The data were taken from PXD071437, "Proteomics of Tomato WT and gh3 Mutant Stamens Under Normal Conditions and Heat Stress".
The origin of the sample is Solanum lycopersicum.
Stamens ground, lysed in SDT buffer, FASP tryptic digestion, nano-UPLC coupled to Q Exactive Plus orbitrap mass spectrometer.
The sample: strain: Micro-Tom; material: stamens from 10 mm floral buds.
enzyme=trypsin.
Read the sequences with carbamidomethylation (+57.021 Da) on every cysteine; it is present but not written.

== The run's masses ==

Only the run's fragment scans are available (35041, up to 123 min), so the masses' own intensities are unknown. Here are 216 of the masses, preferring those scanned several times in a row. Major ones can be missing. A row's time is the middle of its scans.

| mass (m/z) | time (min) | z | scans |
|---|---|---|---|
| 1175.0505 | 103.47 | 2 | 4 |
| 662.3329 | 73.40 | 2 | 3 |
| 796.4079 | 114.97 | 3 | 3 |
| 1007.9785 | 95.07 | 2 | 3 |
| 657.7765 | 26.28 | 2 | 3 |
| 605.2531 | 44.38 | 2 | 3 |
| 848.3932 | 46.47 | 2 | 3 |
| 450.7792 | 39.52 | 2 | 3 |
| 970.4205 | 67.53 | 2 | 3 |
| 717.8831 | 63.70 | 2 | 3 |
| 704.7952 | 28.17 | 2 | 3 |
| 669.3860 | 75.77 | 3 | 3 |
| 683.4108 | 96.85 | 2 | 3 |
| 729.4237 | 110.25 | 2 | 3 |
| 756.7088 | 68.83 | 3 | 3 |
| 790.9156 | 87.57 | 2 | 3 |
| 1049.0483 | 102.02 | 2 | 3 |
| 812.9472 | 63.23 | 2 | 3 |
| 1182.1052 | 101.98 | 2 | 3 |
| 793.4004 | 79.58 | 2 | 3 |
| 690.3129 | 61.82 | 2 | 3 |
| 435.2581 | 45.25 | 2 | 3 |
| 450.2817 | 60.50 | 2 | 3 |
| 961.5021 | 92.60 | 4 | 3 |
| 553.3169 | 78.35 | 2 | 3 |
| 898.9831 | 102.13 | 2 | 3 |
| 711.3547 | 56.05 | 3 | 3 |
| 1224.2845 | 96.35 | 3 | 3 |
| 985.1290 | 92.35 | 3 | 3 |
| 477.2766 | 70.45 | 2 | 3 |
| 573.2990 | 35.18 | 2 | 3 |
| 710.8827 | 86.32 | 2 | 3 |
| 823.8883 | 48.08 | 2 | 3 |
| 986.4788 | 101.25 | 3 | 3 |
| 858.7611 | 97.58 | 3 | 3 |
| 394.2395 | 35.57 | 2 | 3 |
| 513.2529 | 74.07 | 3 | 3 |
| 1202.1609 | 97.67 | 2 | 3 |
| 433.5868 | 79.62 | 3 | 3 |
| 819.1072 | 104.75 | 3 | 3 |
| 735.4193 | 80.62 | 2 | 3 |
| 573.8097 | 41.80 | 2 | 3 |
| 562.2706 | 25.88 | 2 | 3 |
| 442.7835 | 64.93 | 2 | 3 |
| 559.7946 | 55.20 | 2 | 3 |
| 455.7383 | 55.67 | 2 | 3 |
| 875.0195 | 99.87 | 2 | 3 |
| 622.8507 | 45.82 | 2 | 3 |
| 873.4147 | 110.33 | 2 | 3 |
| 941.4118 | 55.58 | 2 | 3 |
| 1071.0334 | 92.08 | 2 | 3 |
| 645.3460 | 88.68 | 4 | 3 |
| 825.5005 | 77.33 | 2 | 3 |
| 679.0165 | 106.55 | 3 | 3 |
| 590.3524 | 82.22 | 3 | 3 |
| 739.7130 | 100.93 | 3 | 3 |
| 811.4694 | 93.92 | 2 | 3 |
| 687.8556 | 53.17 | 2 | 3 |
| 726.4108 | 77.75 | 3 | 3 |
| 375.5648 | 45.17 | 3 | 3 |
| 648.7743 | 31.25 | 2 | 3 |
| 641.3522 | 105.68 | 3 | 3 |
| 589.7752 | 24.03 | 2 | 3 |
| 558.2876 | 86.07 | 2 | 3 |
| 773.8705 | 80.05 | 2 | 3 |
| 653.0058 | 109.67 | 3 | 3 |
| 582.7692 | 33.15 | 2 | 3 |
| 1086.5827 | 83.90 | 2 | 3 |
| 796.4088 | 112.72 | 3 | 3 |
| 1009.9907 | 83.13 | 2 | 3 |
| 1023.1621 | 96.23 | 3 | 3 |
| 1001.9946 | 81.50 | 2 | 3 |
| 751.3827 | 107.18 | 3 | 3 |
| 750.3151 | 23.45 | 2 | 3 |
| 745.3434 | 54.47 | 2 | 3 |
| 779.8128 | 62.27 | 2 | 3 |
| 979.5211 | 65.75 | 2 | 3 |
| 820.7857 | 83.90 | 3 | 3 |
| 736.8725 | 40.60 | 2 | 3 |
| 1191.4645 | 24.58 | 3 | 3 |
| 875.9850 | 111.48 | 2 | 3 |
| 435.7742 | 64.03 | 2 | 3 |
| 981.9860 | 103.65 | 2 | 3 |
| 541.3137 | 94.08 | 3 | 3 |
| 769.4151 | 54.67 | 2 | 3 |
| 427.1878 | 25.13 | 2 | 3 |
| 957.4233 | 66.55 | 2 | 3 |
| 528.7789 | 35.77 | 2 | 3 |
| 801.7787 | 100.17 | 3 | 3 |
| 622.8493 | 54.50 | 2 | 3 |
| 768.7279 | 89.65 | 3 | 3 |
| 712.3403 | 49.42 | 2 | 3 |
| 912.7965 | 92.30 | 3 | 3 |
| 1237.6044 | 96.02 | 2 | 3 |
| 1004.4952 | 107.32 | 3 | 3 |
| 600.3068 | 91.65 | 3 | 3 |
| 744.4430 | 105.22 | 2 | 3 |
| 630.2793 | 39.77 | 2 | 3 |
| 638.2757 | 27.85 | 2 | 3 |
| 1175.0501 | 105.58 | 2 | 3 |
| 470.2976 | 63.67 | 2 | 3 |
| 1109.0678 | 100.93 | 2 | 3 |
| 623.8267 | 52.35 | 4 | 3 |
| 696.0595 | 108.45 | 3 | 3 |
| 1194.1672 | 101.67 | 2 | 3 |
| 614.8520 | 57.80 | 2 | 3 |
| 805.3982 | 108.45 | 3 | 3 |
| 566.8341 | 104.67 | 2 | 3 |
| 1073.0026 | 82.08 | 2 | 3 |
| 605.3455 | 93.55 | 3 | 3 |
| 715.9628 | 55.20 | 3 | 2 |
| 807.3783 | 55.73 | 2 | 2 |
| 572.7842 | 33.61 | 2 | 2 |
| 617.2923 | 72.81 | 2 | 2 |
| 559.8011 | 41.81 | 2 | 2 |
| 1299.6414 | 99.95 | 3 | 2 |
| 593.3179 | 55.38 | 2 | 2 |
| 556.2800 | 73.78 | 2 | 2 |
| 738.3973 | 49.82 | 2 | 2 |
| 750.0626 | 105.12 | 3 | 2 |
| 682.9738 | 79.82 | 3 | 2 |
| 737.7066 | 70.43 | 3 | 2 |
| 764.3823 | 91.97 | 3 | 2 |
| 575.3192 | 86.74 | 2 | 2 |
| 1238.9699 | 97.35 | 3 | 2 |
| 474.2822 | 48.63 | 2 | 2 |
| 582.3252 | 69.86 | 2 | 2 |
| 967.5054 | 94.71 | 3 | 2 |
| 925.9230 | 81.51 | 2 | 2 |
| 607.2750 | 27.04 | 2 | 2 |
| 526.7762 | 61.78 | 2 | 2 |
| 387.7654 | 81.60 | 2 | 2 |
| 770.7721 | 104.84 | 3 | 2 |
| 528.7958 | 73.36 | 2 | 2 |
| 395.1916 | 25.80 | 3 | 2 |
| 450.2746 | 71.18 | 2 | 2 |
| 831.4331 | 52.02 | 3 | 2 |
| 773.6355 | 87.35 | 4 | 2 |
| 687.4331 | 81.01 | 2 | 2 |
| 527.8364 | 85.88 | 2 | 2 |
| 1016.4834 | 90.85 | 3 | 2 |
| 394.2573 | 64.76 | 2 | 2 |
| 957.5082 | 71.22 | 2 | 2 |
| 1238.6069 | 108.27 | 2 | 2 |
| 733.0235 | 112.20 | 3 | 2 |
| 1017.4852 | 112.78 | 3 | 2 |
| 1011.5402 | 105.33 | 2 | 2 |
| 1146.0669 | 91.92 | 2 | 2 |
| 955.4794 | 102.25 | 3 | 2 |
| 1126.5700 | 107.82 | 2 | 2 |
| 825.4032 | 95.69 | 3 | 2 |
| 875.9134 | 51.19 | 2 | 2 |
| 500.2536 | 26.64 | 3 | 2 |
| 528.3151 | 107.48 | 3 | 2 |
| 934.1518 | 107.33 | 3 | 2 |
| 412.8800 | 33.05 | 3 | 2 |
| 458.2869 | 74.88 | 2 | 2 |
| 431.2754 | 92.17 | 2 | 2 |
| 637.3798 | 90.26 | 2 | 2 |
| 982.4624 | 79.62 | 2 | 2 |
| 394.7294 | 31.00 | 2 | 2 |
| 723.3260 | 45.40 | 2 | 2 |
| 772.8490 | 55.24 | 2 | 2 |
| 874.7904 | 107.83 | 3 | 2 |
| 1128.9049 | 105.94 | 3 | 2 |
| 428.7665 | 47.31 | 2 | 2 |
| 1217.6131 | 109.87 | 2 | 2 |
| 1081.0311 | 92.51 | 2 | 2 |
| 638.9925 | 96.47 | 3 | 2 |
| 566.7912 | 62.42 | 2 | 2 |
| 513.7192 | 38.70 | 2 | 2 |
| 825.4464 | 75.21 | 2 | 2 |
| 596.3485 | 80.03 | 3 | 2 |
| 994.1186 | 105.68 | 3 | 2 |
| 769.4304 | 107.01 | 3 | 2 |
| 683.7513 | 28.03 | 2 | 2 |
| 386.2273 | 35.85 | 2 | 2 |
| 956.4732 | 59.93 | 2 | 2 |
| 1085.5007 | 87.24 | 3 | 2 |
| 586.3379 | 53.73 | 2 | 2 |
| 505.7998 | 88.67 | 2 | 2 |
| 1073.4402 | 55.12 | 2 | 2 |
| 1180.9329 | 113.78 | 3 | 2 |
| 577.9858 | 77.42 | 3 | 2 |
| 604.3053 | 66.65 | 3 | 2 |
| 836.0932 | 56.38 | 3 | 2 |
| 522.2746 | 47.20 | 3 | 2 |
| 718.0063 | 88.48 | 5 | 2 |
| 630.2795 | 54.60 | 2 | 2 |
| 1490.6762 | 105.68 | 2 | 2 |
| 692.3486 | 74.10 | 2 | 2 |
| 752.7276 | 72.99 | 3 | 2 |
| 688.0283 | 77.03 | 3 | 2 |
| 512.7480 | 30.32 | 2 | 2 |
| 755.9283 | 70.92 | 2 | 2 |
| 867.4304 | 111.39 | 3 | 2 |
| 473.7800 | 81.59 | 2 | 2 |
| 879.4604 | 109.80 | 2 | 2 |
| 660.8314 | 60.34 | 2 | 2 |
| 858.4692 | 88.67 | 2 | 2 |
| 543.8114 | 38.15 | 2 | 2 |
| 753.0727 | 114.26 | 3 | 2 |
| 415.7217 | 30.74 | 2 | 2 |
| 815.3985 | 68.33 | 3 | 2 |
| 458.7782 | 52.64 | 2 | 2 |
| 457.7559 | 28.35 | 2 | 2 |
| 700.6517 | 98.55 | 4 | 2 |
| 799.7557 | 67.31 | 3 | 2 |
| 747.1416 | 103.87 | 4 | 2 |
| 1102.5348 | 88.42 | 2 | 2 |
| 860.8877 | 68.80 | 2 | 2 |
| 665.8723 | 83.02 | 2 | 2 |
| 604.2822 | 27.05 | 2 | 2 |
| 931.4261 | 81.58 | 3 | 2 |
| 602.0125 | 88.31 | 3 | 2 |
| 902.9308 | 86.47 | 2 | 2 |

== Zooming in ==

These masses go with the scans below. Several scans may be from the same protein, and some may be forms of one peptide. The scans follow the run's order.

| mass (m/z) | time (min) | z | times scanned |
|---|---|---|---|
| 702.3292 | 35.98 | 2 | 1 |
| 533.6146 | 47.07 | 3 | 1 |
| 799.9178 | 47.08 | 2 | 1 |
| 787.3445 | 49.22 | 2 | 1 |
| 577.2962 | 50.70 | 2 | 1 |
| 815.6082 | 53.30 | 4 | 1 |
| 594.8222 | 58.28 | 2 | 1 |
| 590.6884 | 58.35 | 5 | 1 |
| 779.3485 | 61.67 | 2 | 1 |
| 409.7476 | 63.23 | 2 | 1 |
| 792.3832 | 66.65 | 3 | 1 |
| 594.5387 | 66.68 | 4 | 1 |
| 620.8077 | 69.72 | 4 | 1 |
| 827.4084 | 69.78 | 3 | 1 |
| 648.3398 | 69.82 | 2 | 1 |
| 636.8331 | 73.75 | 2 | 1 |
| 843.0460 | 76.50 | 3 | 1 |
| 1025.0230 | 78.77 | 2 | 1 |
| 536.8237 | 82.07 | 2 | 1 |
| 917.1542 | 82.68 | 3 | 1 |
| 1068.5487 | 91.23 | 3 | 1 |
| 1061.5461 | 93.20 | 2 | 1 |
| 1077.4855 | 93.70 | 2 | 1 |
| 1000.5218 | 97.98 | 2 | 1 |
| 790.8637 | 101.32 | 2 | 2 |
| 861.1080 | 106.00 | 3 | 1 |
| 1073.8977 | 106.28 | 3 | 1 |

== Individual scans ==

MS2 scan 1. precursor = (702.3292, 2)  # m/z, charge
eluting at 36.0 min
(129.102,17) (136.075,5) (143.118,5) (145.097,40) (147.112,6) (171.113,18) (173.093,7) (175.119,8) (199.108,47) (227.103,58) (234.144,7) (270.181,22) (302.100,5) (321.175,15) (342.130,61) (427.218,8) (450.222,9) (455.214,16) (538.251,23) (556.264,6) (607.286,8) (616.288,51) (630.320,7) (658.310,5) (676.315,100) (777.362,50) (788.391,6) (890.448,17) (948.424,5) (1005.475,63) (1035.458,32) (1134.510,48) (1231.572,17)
Assignment: TAPEDLTPEESSK
Confidence: 0.99
From: Formate--tetrahydrofolate ligase (LOC101265950, A0A3Q7E824)
Peak assignments: y(6) (676.32), y(9) (1005.48), int(PED) (342.13), int(PE) (227.10), y(11) 2+ (616.29), y(7) (777.36), y(10) (1134.51), int(TP) (199.11), a(2) (145.10), y(8) (890.45), y(11) (1231.57), y(1)-H2O (129.10), int(PEDL) (455.21), y(3) (321.18), y(4) (450.22), y(11)-H2O 2+ (607.29), int(DLTP) (427.22), b(2) (173.09), y(2) (234.14), int(PEDLT) (556.26), y(1) (147.11), y(6)-H2O (658.31)
Another precursor seems to contribute: GIVVSCSAGNSGPAK/2 at m/z 702.35, with b(2) (171.11), b(3) (270.18), y(7) (630.32), y(9) (788.39), y(10) (948.42), y(11) (1035.46)

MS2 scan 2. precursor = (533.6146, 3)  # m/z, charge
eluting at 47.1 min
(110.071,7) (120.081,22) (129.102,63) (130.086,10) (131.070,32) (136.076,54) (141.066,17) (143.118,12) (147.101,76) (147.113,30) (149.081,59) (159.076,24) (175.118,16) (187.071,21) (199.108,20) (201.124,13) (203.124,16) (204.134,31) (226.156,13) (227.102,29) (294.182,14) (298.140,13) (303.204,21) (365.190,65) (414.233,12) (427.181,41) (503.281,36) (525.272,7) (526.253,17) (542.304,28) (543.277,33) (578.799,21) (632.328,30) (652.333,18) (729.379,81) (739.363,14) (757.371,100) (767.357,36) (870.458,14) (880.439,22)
Assignment: KPTSEVDLPEAEVGK
Confidence: 0.99
From: glutamate--tRNA ligase (LOC101244420, A0A3Q7EQU1)
Peak assignments: b(7) (757.37), y(7) (729.38), y(7) 2+ (365.19), y(1)-H2O (129.10), int(PEAE) (427.18), y(5) (503.28), b(5) (543.28), y(2) (204.13), y(6) (632.33), y(1) (147.11), int(PE) (227.10), y(3) (303.20), b(4)-NH3 2+ (199.11), b(5)-NH3 (526.25), b(7)-H2O (739.36), b(8) (870.46), int(PEA) (298.14), b(2) (226.16), b(4) (414.23), y(1)-NH3 (130.09), b(5)-H2O (525.27)

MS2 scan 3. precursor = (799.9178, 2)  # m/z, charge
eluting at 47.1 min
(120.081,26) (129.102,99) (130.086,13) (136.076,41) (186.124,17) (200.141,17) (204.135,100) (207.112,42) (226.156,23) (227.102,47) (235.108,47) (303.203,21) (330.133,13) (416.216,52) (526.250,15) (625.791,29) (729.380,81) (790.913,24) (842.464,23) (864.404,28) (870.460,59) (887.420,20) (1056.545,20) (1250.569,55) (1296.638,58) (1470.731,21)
Same neutral mass as scan 2, at another charge and at about the same time. The peaks in common include that scan's b(2), b(8), y(2), y(3) and y(7).
Assignment: KPTSEVDLPEAEVGK
Confidence: 0.99
From: glutamate--tRNA ligase (LOC101244420, A0A3Q7EQU1)
Peak assignments: y(2) (204.14), y(1)-H2O (129.10), y(7) (729.38), b(8) (870.46), b(12) (1296.64), int(PE) (227.10), precursor-H2O 2+ (790.91), y(8) (842.46), b(2) (226.16), y(14) (1470.73), y(3) (303.20), y(2)-H2O (186.12), b(5)-NH3 (526.25), int(EAE) (330.13), y(1)-NH3 (130.09)

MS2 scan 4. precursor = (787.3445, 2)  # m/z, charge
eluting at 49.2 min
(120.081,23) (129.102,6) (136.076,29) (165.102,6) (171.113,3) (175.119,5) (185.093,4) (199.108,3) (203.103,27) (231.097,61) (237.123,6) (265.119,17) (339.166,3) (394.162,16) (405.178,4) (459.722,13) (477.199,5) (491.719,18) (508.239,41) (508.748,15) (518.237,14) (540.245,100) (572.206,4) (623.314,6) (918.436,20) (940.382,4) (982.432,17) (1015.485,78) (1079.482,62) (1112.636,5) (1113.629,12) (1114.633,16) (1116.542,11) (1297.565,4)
Assignment: TEYTPPM[Oxidation]DDIYGR
Confidence: 0.99
From: Uncharacterized protein (LOC101055530, A0A3Q7EB31)
Peak assignments: y(9) 2+ (540.25), y(9)-CH4SO (1015.49), y(9) (1079.48), b(2) (231.10), imm Y (136.08), a(2) (203.10), y(8)-CH4SO (918.44), y(8) 2+ (491.72), int(YT) (265.12), y(8) (982.43), b(3) (394.16), y(8)-CH4SO 2+ (459.72), y(5) (623.31), int(YT-CO) (237.12), b(4)-H2O (477.20), y(1) (175.12), int(PPM[Oxidation]DD) (572.21), int(TP-CO) (171.11), int(TP) (199.11)

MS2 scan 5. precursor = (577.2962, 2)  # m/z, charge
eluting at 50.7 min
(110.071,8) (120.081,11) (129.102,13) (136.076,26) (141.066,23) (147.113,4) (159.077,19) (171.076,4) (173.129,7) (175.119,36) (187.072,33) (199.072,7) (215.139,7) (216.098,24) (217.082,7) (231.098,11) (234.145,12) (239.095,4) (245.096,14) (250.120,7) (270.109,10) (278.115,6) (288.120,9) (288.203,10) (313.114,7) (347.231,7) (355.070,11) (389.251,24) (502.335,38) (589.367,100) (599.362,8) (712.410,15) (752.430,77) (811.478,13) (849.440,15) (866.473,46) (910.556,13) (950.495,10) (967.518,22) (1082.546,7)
Assignment: ADTNYSLTIR
Confidence: 0.99
From: Uncharacterized protein (LOC101055530, A0A3Q7EB31)
Peak assignments: y(5) (589.37), y(6) (752.43), y(7) (866.47), y(4) (502.34), y(1) (175.12), b(2) (187.07), imm Y (136.08), y(3) (389.25), int(TN) (216.10), y(8) (967.52), a(2) (159.08), y(7)-NH3 (849.44), y(8)-NH3 (950.50), y(2) (288.20), b(3)-H2O (270.11), b(3) (288.12), int(DT) (217.08), int(LT) (215.14), int(NY-CO) (250.12), y(9) (1082.55), int(DT-H2O) (199.07), int(NY) (278.12)

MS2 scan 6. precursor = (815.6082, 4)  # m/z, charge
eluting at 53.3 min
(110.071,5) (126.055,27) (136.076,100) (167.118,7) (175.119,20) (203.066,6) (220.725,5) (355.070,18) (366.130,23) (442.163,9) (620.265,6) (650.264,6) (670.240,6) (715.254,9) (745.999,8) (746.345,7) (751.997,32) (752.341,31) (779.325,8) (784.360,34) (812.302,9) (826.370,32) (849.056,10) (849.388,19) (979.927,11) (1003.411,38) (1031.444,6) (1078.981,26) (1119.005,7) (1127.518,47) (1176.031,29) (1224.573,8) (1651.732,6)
Assignment: SDYYDAPPPPPTSGYPSVEHVSHESESGDR
Confidence: 0.90
From: Uncharacterized protein (LOC101055530, A0A3Q7EB31)
Peak assignments: imm Y (136.08), y(21) 2+ (1127.52), y(9) (1003.41), y(22) 3+ (784.36), y(21) 3+ (752.00), y(15) 2+ (826.37), y(22) 2+ (1176.03), y(20) 2+ (1078.98), b(3) (366.13), y(1) (175.12), y(24) 3+ 13C (849.39), y(18) 2+ (979.93), y(24) 3+ (849.06), int(DYY) (442.16), b(7) (812.30), b(6) (715.25), y(7) (779.33), y(23) 2+ (1224.57), y(21)-NH3 2+ (1119.01), y(11) 2+ (620.27), y(15) (1651.73), b(2) (203.07), y(6) (650.26), imm H (110.07)

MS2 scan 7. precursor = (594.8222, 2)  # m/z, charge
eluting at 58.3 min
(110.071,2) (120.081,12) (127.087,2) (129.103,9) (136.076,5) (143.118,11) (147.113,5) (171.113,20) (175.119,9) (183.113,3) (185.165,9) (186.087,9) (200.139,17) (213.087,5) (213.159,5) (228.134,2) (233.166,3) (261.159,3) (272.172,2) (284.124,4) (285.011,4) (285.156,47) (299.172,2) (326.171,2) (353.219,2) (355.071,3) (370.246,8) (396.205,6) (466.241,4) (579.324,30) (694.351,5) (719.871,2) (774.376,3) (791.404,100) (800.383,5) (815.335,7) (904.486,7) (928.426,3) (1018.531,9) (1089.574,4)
Assignment: VANIPDLYQR
Confidence: 0.99
From: glutamate--tRNA ligase (LOC101244420, A0A3Q7EQU1)
Peak assignments: y(6) (791.40), b(3) (285.16), y(4) (579.32), b(2) (171.11), int(NI-CO) (200.14), a(2) (143.12), y(8) (1018.53), y(1) (175.12), int(AN) (186.09), y(7) (904.49), y(6) 2+ (396.21), imm Y (136.08), int(PD) (213.09), y(5) (694.35), y(9) (1089.57), y(3) (466.24), y(6)-NH3 (774.38), int(NI) (228.13), int(IPD) (326.17), int(ANI) (299.17)

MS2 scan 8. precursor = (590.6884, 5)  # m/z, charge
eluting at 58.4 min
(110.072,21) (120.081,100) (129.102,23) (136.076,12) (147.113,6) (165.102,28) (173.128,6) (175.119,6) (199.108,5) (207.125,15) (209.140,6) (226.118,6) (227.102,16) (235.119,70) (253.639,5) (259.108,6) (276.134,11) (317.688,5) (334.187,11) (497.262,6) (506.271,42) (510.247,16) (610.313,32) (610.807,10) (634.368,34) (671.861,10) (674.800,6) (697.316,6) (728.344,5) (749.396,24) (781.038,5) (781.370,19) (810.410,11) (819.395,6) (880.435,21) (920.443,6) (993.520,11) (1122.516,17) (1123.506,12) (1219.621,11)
Assignment: FQPHVPTAFHHQTSDPELMDKPSFR
Confidence: 0.90
From: Uncharacterized protein (LOC101055530, A0A3Q7EB31)
Peak assignments: imm F (120.08), int(PH) (235.12), y(4) (506.27), y(5) (634.37), y(10) 2+ (610.31), y(6) (749.40), imm H (110.07), y(7) (880.44), y(19) 2+ (1122.52), b(4) (510.25), int(PE) (227.10), int(PH-CO) (207.13), int(PHV) (334.19), y(10) (1219.62), b(2) (276.13), y(8) (993.52), b(2)-NH3 (259.11), y(1) (175.12), y(8) 2+ (497.26), int(QP) (226.12), y(20) 3+ (781.04), y(5) 2+ (317.69), y(4) 2+ (253.64), int(PT) (199.11)

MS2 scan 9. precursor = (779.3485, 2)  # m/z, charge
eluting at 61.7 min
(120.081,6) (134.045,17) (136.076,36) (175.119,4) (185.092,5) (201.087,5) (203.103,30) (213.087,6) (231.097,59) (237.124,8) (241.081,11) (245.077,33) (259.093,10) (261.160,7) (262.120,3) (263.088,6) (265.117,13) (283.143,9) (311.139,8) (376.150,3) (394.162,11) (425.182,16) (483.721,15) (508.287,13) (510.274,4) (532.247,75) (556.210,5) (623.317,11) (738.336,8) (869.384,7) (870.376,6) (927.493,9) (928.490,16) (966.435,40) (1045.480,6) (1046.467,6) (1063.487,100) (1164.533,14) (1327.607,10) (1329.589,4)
Relative to scan 4, this peptide measures about 15.99 Da lighter. Shared peaks include scan 4's b(2), b(3), y(1) and y(5). Shifted by that mass, divided by the ion's charge: scan 4's y(8) to 966.44, y(8) 2+ to 483.72, y(9) to 1063.49, y(9) 2+ to 532.25.
Assignment: TEYTPPMDDIYGR
Confidence: 0.99
From: Uncharacterized protein (LOC101055530, A0A3Q7EB31)
Peak assignments: y(9) (1063.49), y(9) 2+ (532.25), b(2) (231.10), y(8) (966.44), imm Y (136.08), a(2) (203.10), y(8) 2+ (483.72), y(10) (1164.53), y(4) (508.29), int(YT) (265.12), b(3) (394.16), y(5) (623.32), y(11) (1327.61), y(6) (738.34), int(YT-CO) (237.12), y(7) (869.38), y(9)-NH3 (1046.47), y(9)-H2O (1045.48), b(2)-H2O (213.09), int(PPMDD) (556.21), y(1) (175.12), b(3)-H2O (376.15)

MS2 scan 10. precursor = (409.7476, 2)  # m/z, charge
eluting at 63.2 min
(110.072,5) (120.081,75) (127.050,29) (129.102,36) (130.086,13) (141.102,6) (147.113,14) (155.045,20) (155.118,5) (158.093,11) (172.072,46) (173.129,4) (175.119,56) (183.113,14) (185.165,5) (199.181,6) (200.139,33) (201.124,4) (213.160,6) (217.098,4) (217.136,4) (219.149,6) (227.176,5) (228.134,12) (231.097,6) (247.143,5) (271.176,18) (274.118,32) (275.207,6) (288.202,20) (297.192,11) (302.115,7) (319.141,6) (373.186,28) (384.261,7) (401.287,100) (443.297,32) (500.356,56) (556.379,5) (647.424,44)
Assignment: GNFVLLR
Confidence: 0.99
From: glutamate--tRNA ligase (LOC101244420, A0A3Q7EQU1)
Peak assignments: y(3) (401.29), imm F (120.08), y(4) (500.36), y(1) (175.12), b(2) (172.07), y(5) (647.42), b(2)-NH3 (155.05), y(2) (288.20), y(2)-NH3 (271.18), y(1)-NH3 (158.09), b(3)-NH3 (302.12), y(3)-NH3 (384.26), b(3) (319.14), int(FV-CO) (219.15), int(LL-CO) (199.18), int(VL) (213.16), int(LL) (227.18), int(VL-CO) (185.17), int(FV) (247.14)

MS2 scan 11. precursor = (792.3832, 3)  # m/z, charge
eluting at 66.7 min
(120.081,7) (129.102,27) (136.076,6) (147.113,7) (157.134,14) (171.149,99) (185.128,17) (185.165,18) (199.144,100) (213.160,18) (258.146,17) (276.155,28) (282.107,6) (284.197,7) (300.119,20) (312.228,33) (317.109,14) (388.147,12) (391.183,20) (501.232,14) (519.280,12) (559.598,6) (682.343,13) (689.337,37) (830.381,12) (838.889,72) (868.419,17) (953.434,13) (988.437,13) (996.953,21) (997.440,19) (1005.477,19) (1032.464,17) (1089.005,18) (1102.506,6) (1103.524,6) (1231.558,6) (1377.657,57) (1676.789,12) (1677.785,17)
Assignment: VVLASNDPSDPFQHWYKDEK
Confidence: 0.99
From: Uncharacterized protein (LOC101055530, A0A3Q7EB31)
Peak assignments: b(2) (199.14), a(2) (171.15), y(13) 2+ (838.89), y(10) (1377.66), y(10) 2+ (689.34), b(3) (312.23), y(2) (276.16), y(1)-H2O (129.10), y(16) 2+ (996.95), int(DPS) (300.12), y(3) (391.18), y(7) (1005.48), int(VL) (213.16), y(18) 2+ (1089.01), int(VL-CO) (185.17), y(2)-H2O (258.15), int(LA) (185.13), y(17) 2+ (1032.46), y(13) 13C (1677.79), y(6) (868.42), int(LA-CO) (157.13), int(SND) (317.11), y(5) (682.34), y(15) 2+ (953.43), y(7)-NH3 (988.44), y(13)-NH3 2+ (830.38), y(13) (1676.79), y(4) (519.28), int(ASND) (388.15), int(VLA) (284.20), imm F (120.08), y(1) (147.11), imm Y (136.08), int(DPS-H2O) (282.11)

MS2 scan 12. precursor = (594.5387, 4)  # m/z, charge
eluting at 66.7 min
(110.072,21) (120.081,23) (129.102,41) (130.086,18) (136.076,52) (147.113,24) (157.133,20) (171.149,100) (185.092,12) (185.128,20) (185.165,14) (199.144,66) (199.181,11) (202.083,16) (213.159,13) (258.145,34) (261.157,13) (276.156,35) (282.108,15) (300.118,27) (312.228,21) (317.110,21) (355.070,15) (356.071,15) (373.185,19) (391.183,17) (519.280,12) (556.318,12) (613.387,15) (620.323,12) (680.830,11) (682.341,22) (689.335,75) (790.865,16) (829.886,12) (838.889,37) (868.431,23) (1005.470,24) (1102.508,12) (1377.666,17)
Same neutral mass as scan 11, in a different charge state and at about the same time. The peaks in common include that scan's y(2), y(3), y(4), y(5), y(7), y(10), y(10) 2+ and y(13) 2+.
Assignment: VVLASNDPSDPFQHWYKDEK
Confidence: 0.99
From: Uncharacterized protein (LOC101055530, A0A3Q7EB31)
Peak assignments: a(2) (171.15), y(10) 2+ (689.34), b(2) (199.14), imm Y (136.08), y(1)-H2O (129.10), y(13) 2+ (838.89), y(2) (276.16), y(2)-H2O (258.15), int(DPS) (300.12), y(7) (1005.47), y(1) (147.11), imm F (120.08), y(5) (682.34), int(SND) (317.11), imm H (110.07), b(3) (312.23), int(LA-CO) (157.13), int(LA) (185.13), int(PFQ) (373.19), y(1)-NH3 (130.09), y(3) (391.18), y(10) (1377.67), int(SN) (202.08), int(DPS-H2O) (282.11), int(VL-CO) (185.17), int(VL) (213.16), y(4) (519.28), int(PS) (185.09), y(13)-H2O 2+ (829.89)

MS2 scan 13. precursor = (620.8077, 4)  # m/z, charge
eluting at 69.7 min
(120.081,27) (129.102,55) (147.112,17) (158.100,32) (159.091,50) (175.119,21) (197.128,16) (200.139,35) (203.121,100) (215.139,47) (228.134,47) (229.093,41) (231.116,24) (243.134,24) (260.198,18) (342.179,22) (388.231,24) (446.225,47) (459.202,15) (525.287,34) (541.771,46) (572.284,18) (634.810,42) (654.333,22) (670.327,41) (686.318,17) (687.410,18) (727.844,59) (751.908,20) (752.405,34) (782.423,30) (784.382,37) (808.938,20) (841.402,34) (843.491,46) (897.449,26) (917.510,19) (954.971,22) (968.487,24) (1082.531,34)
Assignment: MVNNINLNLDAWNADKEHGGVR
Confidence: 0.99
From: Uncharacterized protein (LOC101055530, A0A3Q7EB31)
Peak assignments: a(2) (203.12), y(13) 2+ (727.84), imm W (159.09), int(NI) (228.13), y(10) 2+ (541.77), y(11) 2+ (634.81), int(NN) (229.09), y(12) 2+ (670.33), y(14) 2+ (784.38), int(NI-CO) (200.14), y(5) (525.29), y(10) (1082.53), y(15) 2+ (841.40), y(7) (782.42), y(8) (897.45), b(2) (231.12), y(4) (388.23), y(9) (968.49), int(NNI) (342.18), y(17) 2+ (954.97), y(6) (654.33), y(1) (175.12), b(5) (572.28), b(6) (686.32), b(4) (459.20)

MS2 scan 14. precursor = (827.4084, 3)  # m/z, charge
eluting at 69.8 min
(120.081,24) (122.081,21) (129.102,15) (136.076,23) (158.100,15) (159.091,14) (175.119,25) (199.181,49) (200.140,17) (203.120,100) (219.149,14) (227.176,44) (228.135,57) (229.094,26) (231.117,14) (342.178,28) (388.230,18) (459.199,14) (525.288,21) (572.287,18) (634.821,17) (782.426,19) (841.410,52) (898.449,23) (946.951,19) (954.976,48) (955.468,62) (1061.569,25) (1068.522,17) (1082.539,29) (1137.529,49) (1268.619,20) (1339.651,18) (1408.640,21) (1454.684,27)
The same neutral mass as scan 13, in a different charge state and at about the same time. The peaks in common include scan 13's y(1), y(4), y(5), y(7), y(10), y(11) 2+, y(15) 2+ and y(17) 2+.
Assignment: MVNNINLNLDAWNADKEHGGVR
Confidence: 0.99
From: Uncharacterized protein (LOC101055530, A0A3Q7EB31)
Peak assignments: a(2) (203.12), int(NI) (228.14), y(15) 2+ (841.41), y(17) 2+ (954.98), y(10) (1082.54), int(NNI) (342.18), y(13) (1454.68), int(NN) (229.09), y(1) (175.12), y(5) (525.29), y(11) (1268.62), y(7) (782.43), b(5) (572.29), y(4) (388.23), y(12) (1339.65), int(NI-CO) (200.14), y(11) 2+ (634.82), y(19) 2+ (1068.52), b(4) (459.20), b(2) (231.12), imm W (159.09)

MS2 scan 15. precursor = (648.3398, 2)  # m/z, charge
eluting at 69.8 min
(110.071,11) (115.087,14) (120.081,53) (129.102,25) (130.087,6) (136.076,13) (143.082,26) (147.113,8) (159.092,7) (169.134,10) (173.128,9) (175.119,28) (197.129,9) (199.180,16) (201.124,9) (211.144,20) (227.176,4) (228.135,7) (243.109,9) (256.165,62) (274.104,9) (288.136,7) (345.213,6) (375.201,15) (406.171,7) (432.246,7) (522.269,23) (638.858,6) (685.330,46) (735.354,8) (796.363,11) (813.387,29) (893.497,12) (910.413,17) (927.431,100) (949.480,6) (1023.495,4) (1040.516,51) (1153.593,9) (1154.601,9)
Assignment: AALLNQYFAER
Confidence: 0.99
From: glutamate--tRNA ligase (LOC101244420, A0A3Q7EQU1)
Peak assignments: y(7) (927.43), b(3) (256.17), imm F (120.08), y(8) (1040.52), y(5) (685.33), y(6) (813.39), y(1) (175.12), b(2) (143.08), y(4) (522.27), y(7)-NH3 (910.41), int(LL-CO) (199.18), y(3) (375.20), a(2) (115.09), imm Y (136.08), y(6)-NH3 (796.36), y(9) 13C (1154.60), y(9) (1153.59), int(NQ) (243.11), int(LN) (228.14), int(NQY) (406.17), int(LL) (227.18), y(8)-NH3 (1023.50)

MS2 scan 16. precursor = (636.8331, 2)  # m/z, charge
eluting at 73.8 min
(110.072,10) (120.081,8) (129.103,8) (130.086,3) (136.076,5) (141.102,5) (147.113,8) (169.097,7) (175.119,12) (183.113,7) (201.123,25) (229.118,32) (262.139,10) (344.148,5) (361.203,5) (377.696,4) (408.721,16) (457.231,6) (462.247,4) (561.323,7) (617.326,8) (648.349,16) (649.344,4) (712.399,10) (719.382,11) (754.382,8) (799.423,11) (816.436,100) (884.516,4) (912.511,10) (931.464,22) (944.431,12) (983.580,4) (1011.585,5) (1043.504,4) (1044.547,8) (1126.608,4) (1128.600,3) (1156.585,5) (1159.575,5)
Assignment: LDIDPASVTWR
Confidence: 0.99
From: Formate--tetrahydrofolate ligase (LOC101265950, A0A3Q7E824)
Peak assignments: y(7) (816.44), b(2) (229.12), a(2) (201.12), y(8) (931.46), y(5) (648.35), y(7) 2+ (408.72), y(1) (175.12), y(6) (719.38), y(9) (1044.55), int(PA) (169.10), y(4) (561.32), b(4) (457.23), y(2) (361.20), y(10) (1159.58), int(DID) (344.15), int(PA-CO) (141.10), y(3) (462.25)

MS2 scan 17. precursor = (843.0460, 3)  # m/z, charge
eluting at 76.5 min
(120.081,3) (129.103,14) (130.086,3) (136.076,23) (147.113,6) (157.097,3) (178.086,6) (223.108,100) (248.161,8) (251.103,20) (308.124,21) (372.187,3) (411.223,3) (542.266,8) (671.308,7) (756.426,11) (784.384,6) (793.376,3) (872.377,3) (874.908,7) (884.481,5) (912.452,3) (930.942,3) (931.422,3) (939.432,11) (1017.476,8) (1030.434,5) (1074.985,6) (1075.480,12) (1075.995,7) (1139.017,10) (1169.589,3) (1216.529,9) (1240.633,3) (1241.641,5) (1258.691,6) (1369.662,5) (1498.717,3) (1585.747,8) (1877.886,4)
Assignment: SYGADGVEYSEEAEKQIEMYTK
Confidence: 0.99
From: Formate--tetrahydrofolate ligase (LOC101265950, A0A3Q7E824)
Peak assignments: a(2) (223.11), imm Y (136.08), b(3) (308.12), b(2) (251.10), y(1)-H2O (129.10), y(18) 2+ 13C (1075.48), y(15) 2+ (939.43), y(20) 2+ (1139.02), y(4) (542.27), y(17) 2+ (1017.48), y(13) (1585.75), y(2) (248.16), y(5) (671.31), y(14) 2+ (874.91), y(18) 2+ (1074.99), y(1) (147.11), y(11) (1369.66), y(13) 2+ (793.38), y(1)-NH3 (130.09), y(3) (411.22), y(9) (1169.59), y(7) (912.45), b(16) 2+ (872.38), y(12) (1498.72), int(GV) (157.10), y(10) (1240.63)

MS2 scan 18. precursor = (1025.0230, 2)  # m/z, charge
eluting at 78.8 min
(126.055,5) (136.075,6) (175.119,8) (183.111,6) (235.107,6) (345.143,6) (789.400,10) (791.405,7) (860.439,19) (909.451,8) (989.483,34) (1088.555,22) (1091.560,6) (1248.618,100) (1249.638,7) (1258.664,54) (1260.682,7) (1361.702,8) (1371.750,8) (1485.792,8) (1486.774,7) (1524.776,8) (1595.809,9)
Assignment: AYVTENLGLVEAGCVNLAR
Confidence: 0.99
From: Formate--tetrahydrofolate ligase (LOC101265950, A0A3Q7E824)
Peak assignments: y(12) (1258.66), y(9) (989.48), y(10) (1088.56), y(8) (860.44), y(7) (789.40), y(1) (175.12), y(14) (1485.79), y(13) (1371.75), b(7) (791.41), imm Y (136.08), b(2) (235.11), int(TEN) (345.14)
Another precursor seems to contribute: DGPGEAYLPEIYNNTELR/2 at m/z 1025.98, with y(10) (1248.62), y(11) (1361.70), y(12) (1524.78), y(13) (1595.81)

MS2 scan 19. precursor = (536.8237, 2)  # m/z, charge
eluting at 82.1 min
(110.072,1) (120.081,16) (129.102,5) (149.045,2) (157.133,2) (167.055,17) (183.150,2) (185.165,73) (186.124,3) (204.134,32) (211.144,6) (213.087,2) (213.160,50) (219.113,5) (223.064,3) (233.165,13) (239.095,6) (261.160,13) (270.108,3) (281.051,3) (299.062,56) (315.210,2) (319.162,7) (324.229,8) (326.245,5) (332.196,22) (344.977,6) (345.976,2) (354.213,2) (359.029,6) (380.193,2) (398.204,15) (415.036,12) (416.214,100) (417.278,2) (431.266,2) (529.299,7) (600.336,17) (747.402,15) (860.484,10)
Assignment: IVLFAIPDGK
Confidence: 0.99
From: glutamate--tRNA ligase (LOC101244420, A0A3Q7EQU1)
Peak assignments: y(4) (416.21), a(2) (185.17), b(2) (213.16), y(2) (204.13), int(LFA) (332.20), y(6) (600.34), imm F (120.08), y(7) (747.40), y(4)-H2O (398.20), int(LF) (261.16), int(LF-CO) (233.17), y(8) (860.48), y(5) (529.30), y(3) (319.16), int(IP) (211.14), y(1)-H2O (129.10), int(FA) (219.11), b(3) (326.25), y(2)-H2O (186.12), int(PDG) (270.11), int(VLFA) (431.27), int(IP-CO) (183.15), int(PD) (213.09)

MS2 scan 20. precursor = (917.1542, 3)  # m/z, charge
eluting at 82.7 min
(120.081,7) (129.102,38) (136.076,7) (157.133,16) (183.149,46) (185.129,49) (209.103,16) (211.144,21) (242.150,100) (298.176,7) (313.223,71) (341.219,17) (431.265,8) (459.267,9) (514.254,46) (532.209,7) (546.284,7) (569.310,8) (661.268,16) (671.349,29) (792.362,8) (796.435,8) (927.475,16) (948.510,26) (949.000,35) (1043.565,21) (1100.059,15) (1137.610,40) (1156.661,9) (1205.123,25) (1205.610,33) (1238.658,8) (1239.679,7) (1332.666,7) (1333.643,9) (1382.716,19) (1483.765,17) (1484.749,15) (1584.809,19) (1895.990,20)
Assignment: IAGVPISTDPTLTTGSTPIMHIDNGLK
Confidence: 0.99
From: glutamate--tRNA ligase (LOC101244420, A0A3Q7EQU1)
Peak assignments: b(3) (242.15), a(4) (313.22), b(2) (185.13), int(PI-CO) (183.15), int(PISTD) (514.25), y(10) (1137.61), y(1)-H2O (129.10), y(18) 2+ (948.51), y(23) 2+ (1205.12), int(PI) (211.14), y(18) (1895.99), y(15) (1584.81), y(13) (1382.72), y(14) (1483.77), b(4) (341.22), y(8) (927.48), a(2) (157.13), y(21) 2+ (1100.06), y(7) (796.44), y(10) 2+ (569.31), y(4) (431.27), y(11) (1238.66), int(PIS) (298.18), y(5) (546.28)

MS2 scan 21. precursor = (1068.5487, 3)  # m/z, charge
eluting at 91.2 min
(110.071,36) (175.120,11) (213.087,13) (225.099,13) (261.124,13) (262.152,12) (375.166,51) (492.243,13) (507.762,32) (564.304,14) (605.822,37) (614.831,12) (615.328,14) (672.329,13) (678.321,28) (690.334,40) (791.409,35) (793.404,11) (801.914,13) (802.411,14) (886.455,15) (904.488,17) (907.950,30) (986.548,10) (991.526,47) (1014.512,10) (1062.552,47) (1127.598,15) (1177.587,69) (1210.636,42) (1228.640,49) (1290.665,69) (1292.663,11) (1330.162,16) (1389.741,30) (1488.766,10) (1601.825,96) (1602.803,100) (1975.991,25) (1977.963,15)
Assignment: HSIGASHPVQLTPYNPDVLDASILWTESR
Confidence: 0.90
From: Uncharacterized protein (LOC101055530, A0A3Q7EB31)
Peak assignments: b(15) (1602.80), y(14) (1601.83), y(10) (1177.59), y(11) (1290.67), int(PYN) (375.17), b(12) (1228.64), y(8) (991.53), y(9) (1062.55), b(12)-H2O (1210.64), b(7) (690.33), b(12)-H2O 2+ (605.82), imm H (110.07), y(6) (791.41), b(10) 2+ (507.76), y(12) (1389.74), b(17) 2+ (907.95), y(5) (678.32), y(17) (1975.99), y(7) (904.49), b(11) (1127.60), b(9) (886.46), b(11) 2+ (564.30), b(15) 2+ 13C (802.41), b(12) 2+ 13C (615.33), b(7)-H2O (672.33), y(4) (492.24), b(2) (225.10), b(15) 2+ (801.91), int(PD) (213.09), int(PY) (261.12), b(12) 2+ (614.83), y(2) (262.15), b(15)-NH3 2+ (793.40), y(1) (175.12), b(14) (1488.77), b(10) (1014.51)

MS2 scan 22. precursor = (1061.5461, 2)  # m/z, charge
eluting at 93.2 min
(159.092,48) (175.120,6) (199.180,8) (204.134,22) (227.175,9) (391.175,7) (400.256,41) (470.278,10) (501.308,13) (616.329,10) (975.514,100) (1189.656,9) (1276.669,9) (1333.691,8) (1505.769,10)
Assignment: IIWGFGDGSTIPVYDTPVGK
Confidence: 0.99
From: cyanoalanine nitrilase (LOC101266793, A0A3Q7JPE6)
Peak assignments: y(9) (975.51), imm W (159.09), y(4) (400.26), y(2) (204.13), y(5) (501.31), y(6) (616.33), b(4) (470.28), y(15) (1505.77), b(2) (227.18), y(12) (1276.67), y(11) (1189.66), y(13) (1333.69), a(2) (199.18), int(WGF) (391.18)

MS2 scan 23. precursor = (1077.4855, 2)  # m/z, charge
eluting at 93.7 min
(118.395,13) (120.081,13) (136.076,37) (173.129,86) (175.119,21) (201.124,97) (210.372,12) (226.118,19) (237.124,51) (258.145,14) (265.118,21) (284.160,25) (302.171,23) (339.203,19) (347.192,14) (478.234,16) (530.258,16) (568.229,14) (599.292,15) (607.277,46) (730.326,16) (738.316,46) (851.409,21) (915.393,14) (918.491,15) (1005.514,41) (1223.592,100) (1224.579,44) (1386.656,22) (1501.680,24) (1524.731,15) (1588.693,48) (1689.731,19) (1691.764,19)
Assignment: TVTYTSDYFPQLMEMAEK
Confidence: 0.90
From: glutamate--tRNA ligase (LOC101244420, A0A3Q7EQU1)
Peak assignments: y(10) (1223.59), b(2) (201.12), a(2) (173.13), int(TY-CO) (237.12), y(13) (1588.69), y(5) (607.28), y(6) (738.32), imm Y (136.08), b(3)-H2O (284.16), y(12) (1501.68), b(3) (302.17), y(11) (1386.66), int(TY) (265.12), y(7) (851.41), int(PQ) (226.12), y(14) (1689.73), int(PQL) (339.20), y(4) (478.23), int(PQLMEM) (730.33), y(3) (347.19), y(2)-H2O (258.15), imm F (120.08)

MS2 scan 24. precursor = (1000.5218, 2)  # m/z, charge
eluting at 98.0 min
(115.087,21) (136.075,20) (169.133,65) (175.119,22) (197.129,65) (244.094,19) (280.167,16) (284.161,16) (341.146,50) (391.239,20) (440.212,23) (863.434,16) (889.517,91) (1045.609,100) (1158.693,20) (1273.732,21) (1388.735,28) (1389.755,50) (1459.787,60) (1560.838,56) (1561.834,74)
Assignment: AGDPVTADDLGVGGALTVLMK
Confidence: 0.99
From: Formate--tetrahydrofolate ligase (LOC101265950, A0A3Q7E824)
Peak assignments: y(11) (1045.61), y(9) (889.52), y(16) 13C (1561.83), int(PV-CO) (169.13), int(PV) (197.13), y(15) (1459.79), y(16) (1560.84), b(4) (341.15), y(14) (1388.74), b(5) (440.21), y(13) (1273.73), y(12) (1158.69), y(3) (391.24), b(3) (244.09)

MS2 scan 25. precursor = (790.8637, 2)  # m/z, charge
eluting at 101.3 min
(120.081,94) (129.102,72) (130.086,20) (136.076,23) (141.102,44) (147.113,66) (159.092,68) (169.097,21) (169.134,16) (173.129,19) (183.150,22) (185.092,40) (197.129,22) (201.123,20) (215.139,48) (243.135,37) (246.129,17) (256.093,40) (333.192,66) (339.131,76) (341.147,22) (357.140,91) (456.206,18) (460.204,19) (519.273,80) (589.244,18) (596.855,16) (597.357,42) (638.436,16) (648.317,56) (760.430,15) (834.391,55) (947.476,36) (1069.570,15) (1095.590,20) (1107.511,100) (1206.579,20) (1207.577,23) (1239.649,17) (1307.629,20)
Assignment: DGTTVCLWEWWK
Confidence: 0.99
From: Uncharacterized protein (LOC101055530, A0A3Q7EB31)
Peak assignments: y(7) (1107.51), b(4)-H2O (357.14), y(3) (519.27), y(1)-H2O (129.10), imm W (159.09), y(2) (333.19), y(1) (147.11), y(4) (648.32), y(5) (834.39), b(3)-H2O (256.09), y(6) (947.48), y(8) 13C (1207.58), int(TV) (201.12), y(1)-NH3 (130.09), y(8) (1206.58), y(9) (1307.63), int(TV-CO) (173.13), int(CLW) (460.20), int(CLWE) (589.24), b(5)-H2O (456.21)

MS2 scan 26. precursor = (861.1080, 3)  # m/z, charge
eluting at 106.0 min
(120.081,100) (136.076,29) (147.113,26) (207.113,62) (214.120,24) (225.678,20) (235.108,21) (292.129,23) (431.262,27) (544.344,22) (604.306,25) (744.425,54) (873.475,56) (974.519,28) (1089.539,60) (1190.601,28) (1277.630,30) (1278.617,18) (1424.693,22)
Assignment: AYGVNVVVAVNAFSTDTEAELNAVK
Confidence: 0.99
From: Formate--tetrahydrofolate ligase (LOC101265950, A0A3Q7E824)
Peak assignments: imm F (120.08), a(2) (207.11), y(10) (1089.54), b(9) (873.48), y(7) (744.43), y(12) (1277.63), imm Y (136.08), y(11) (1190.60), y(9) (974.52), y(4) (431.26), y(1) (147.11), b(6) (604.31), int(VN) (214.12), b(3) (292.13), y(13) (1424.69), y(5) (544.34), b(2) (235.11)

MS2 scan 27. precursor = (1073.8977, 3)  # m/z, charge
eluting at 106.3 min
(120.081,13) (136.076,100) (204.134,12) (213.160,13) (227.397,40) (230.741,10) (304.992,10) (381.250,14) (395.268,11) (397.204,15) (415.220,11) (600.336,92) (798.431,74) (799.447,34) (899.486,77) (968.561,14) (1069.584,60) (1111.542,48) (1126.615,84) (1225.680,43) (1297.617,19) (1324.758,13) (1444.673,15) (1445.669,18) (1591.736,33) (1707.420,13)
Assignment: VLLSVLDEVGGSEDGYYVVVGGITPTPLGEGK
Confidence: 0.90
From: Formate--tetrahydrofolate ligase (LOC101265950, A0A3Q7E824)
Peak assignments: imm Y (136.08), y(6) (600.34), y(12) (1126.62), y(9) (899.49), y(8) (798.43), y(11) (1069.58), y(13) (1225.68), b(9) (968.56), y(14) (1324.76), b(2) (213.16), y(2) (204.13), int(SVLD) (415.22), b(4)-H2O (395.27)

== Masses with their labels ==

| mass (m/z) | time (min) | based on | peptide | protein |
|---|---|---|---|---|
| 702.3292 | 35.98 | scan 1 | TAPEDLTPEESSK | Formate--tetrahydrofolate ligase (A0A3Q7E824) |
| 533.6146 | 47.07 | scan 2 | KPTSEVDLPEAEVGK | glutamate--tRNA ligase (A0A3Q7EQU1) |
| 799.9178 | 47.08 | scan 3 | KPTSEVDLPEAEVGK | glutamate--tRNA ligase (A0A3Q7EQU1) |
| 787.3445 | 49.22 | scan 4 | TEYTPPM[Oxidation]DDIYGR | Uncharacterized protein (A0A3Q7EB31) |
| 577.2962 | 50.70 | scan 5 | ADTNYSLTIR | Uncharacterized protein (A0A3Q7EB31) |
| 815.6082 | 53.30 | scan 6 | SDYYDAPPPPPTSGYPSVEHVSHESESGDR | Uncharacterized protein (A0A3Q7EB31) |
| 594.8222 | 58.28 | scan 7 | VANIPDLYQR | glutamate--tRNA ligase (A0A3Q7EQU1) |
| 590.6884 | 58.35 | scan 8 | FQPHVPTAFHHQTSDPELMDKPSFR | Uncharacterized protein (A0A3Q7EB31) |
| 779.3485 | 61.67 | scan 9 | TEYTPPMDDIYGR | Uncharacterized protein (A0A3Q7EB31) |
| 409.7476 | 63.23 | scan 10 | GNFVLLR | glutamate--tRNA ligase (A0A3Q7EQU1) |
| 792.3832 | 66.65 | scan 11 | VVLASNDPSDPFQHWYKDEK | Uncharacterized protein (A0A3Q7EB31) |
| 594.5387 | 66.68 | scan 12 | VVLASNDPSDPFQHWYKDEK | Uncharacterized protein (A0A3Q7EB31) |
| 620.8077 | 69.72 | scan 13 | MVNNINLNLDAWNADKEHGGVR | Uncharacterized protein (A0A3Q7EB31) |
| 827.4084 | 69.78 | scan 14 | MVNNINLNLDAWNADKEHGGVR | Uncharacterized protein (A0A3Q7EB31) |
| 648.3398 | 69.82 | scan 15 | AALLNQYFAER | glutamate--tRNA ligase (A0A3Q7EQU1) |
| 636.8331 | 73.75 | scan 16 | LDIDPASVTWR | Formate--tetrahydrofolate ligase (A0A3Q7E824) |
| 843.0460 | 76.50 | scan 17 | SYGADGVEYSEEAEKQIEMYTK | Formate--tetrahydrofolate ligase (A0A3Q7E824) |
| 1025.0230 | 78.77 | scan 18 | AYVTENLGLVEAGCVNLAR | Formate--tetrahydrofolate ligase (A0A3Q7E824) |
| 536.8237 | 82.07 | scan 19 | IVLFAIPDGK | glutamate--tRNA ligase (A0A3Q7EQU1) |
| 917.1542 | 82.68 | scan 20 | IAGVPISTDPTLTTGSTPIMHIDNGLK | glutamate--tRNA ligase (A0A3Q7EQU1) |
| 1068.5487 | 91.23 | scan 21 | HSIGASHPVQLTPYNPDVLDASILWTESR | Uncharacterized protein (A0A3Q7EB31) |
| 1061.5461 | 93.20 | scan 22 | IIWGFGDGSTIPVYDTPVGK | cyanoalanine nitrilase (A0A3Q7JPE6) |
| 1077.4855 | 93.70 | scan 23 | TVTYTSDYFPQLMEMAEK | glutamate--tRNA ligase (A0A3Q7EQU1) |
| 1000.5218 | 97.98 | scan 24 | AGDPVTADDLGVGGALTVLMK | Formate--tetrahydrofolate ligase (A0A3Q7E824) |
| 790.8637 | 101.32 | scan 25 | DGTTVCLWEWWK | Uncharacterized protein (A0A3Q7EB31) |
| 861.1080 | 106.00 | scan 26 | AYGVNVVVAVNAFSTDTEAELNAVK | Formate--tetrahydrofolate ligase (A0A3Q7E824) |
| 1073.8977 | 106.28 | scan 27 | VLLSVLDEVGGSEDGYYVVVGGITPTPLGEGK | Formate--tetrahydrofolate ligase (A0A3Q7E824) |

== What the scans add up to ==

- Scans 1, 16, 17, 18, 24, 26 and 27: 7 peptides of Formate--tetrahydrofolate ligase (LOC101265950, A0A3Q7E824). These scans cover residues 53-84, 204-216, 220-230, 295-315, 421-439, 446-470 and 532-553 of its 634 residues.
- Scans 2, 3, 7, 10, 15, 19, 20 and 23: 7 peptides of glutamate--tRNA ligase (LOC101244420, A0A3Q7EQU1). These scans cover residues 22-48, 51-57, 62-71, 208-222, 242-252, 290-307 and 716-725 of its 740 residues.
- Scans 4, 5, 6, 8, 9, 11, 12, 13, 14, 21 and 25: 8 peptides of Uncharacterized protein (LOC101055530, A0A3Q7EB31). These scans cover residues 80-92, 115-144, 151-175, 180-189, 193-212, 239-267 and 278-311 of its 333 residues.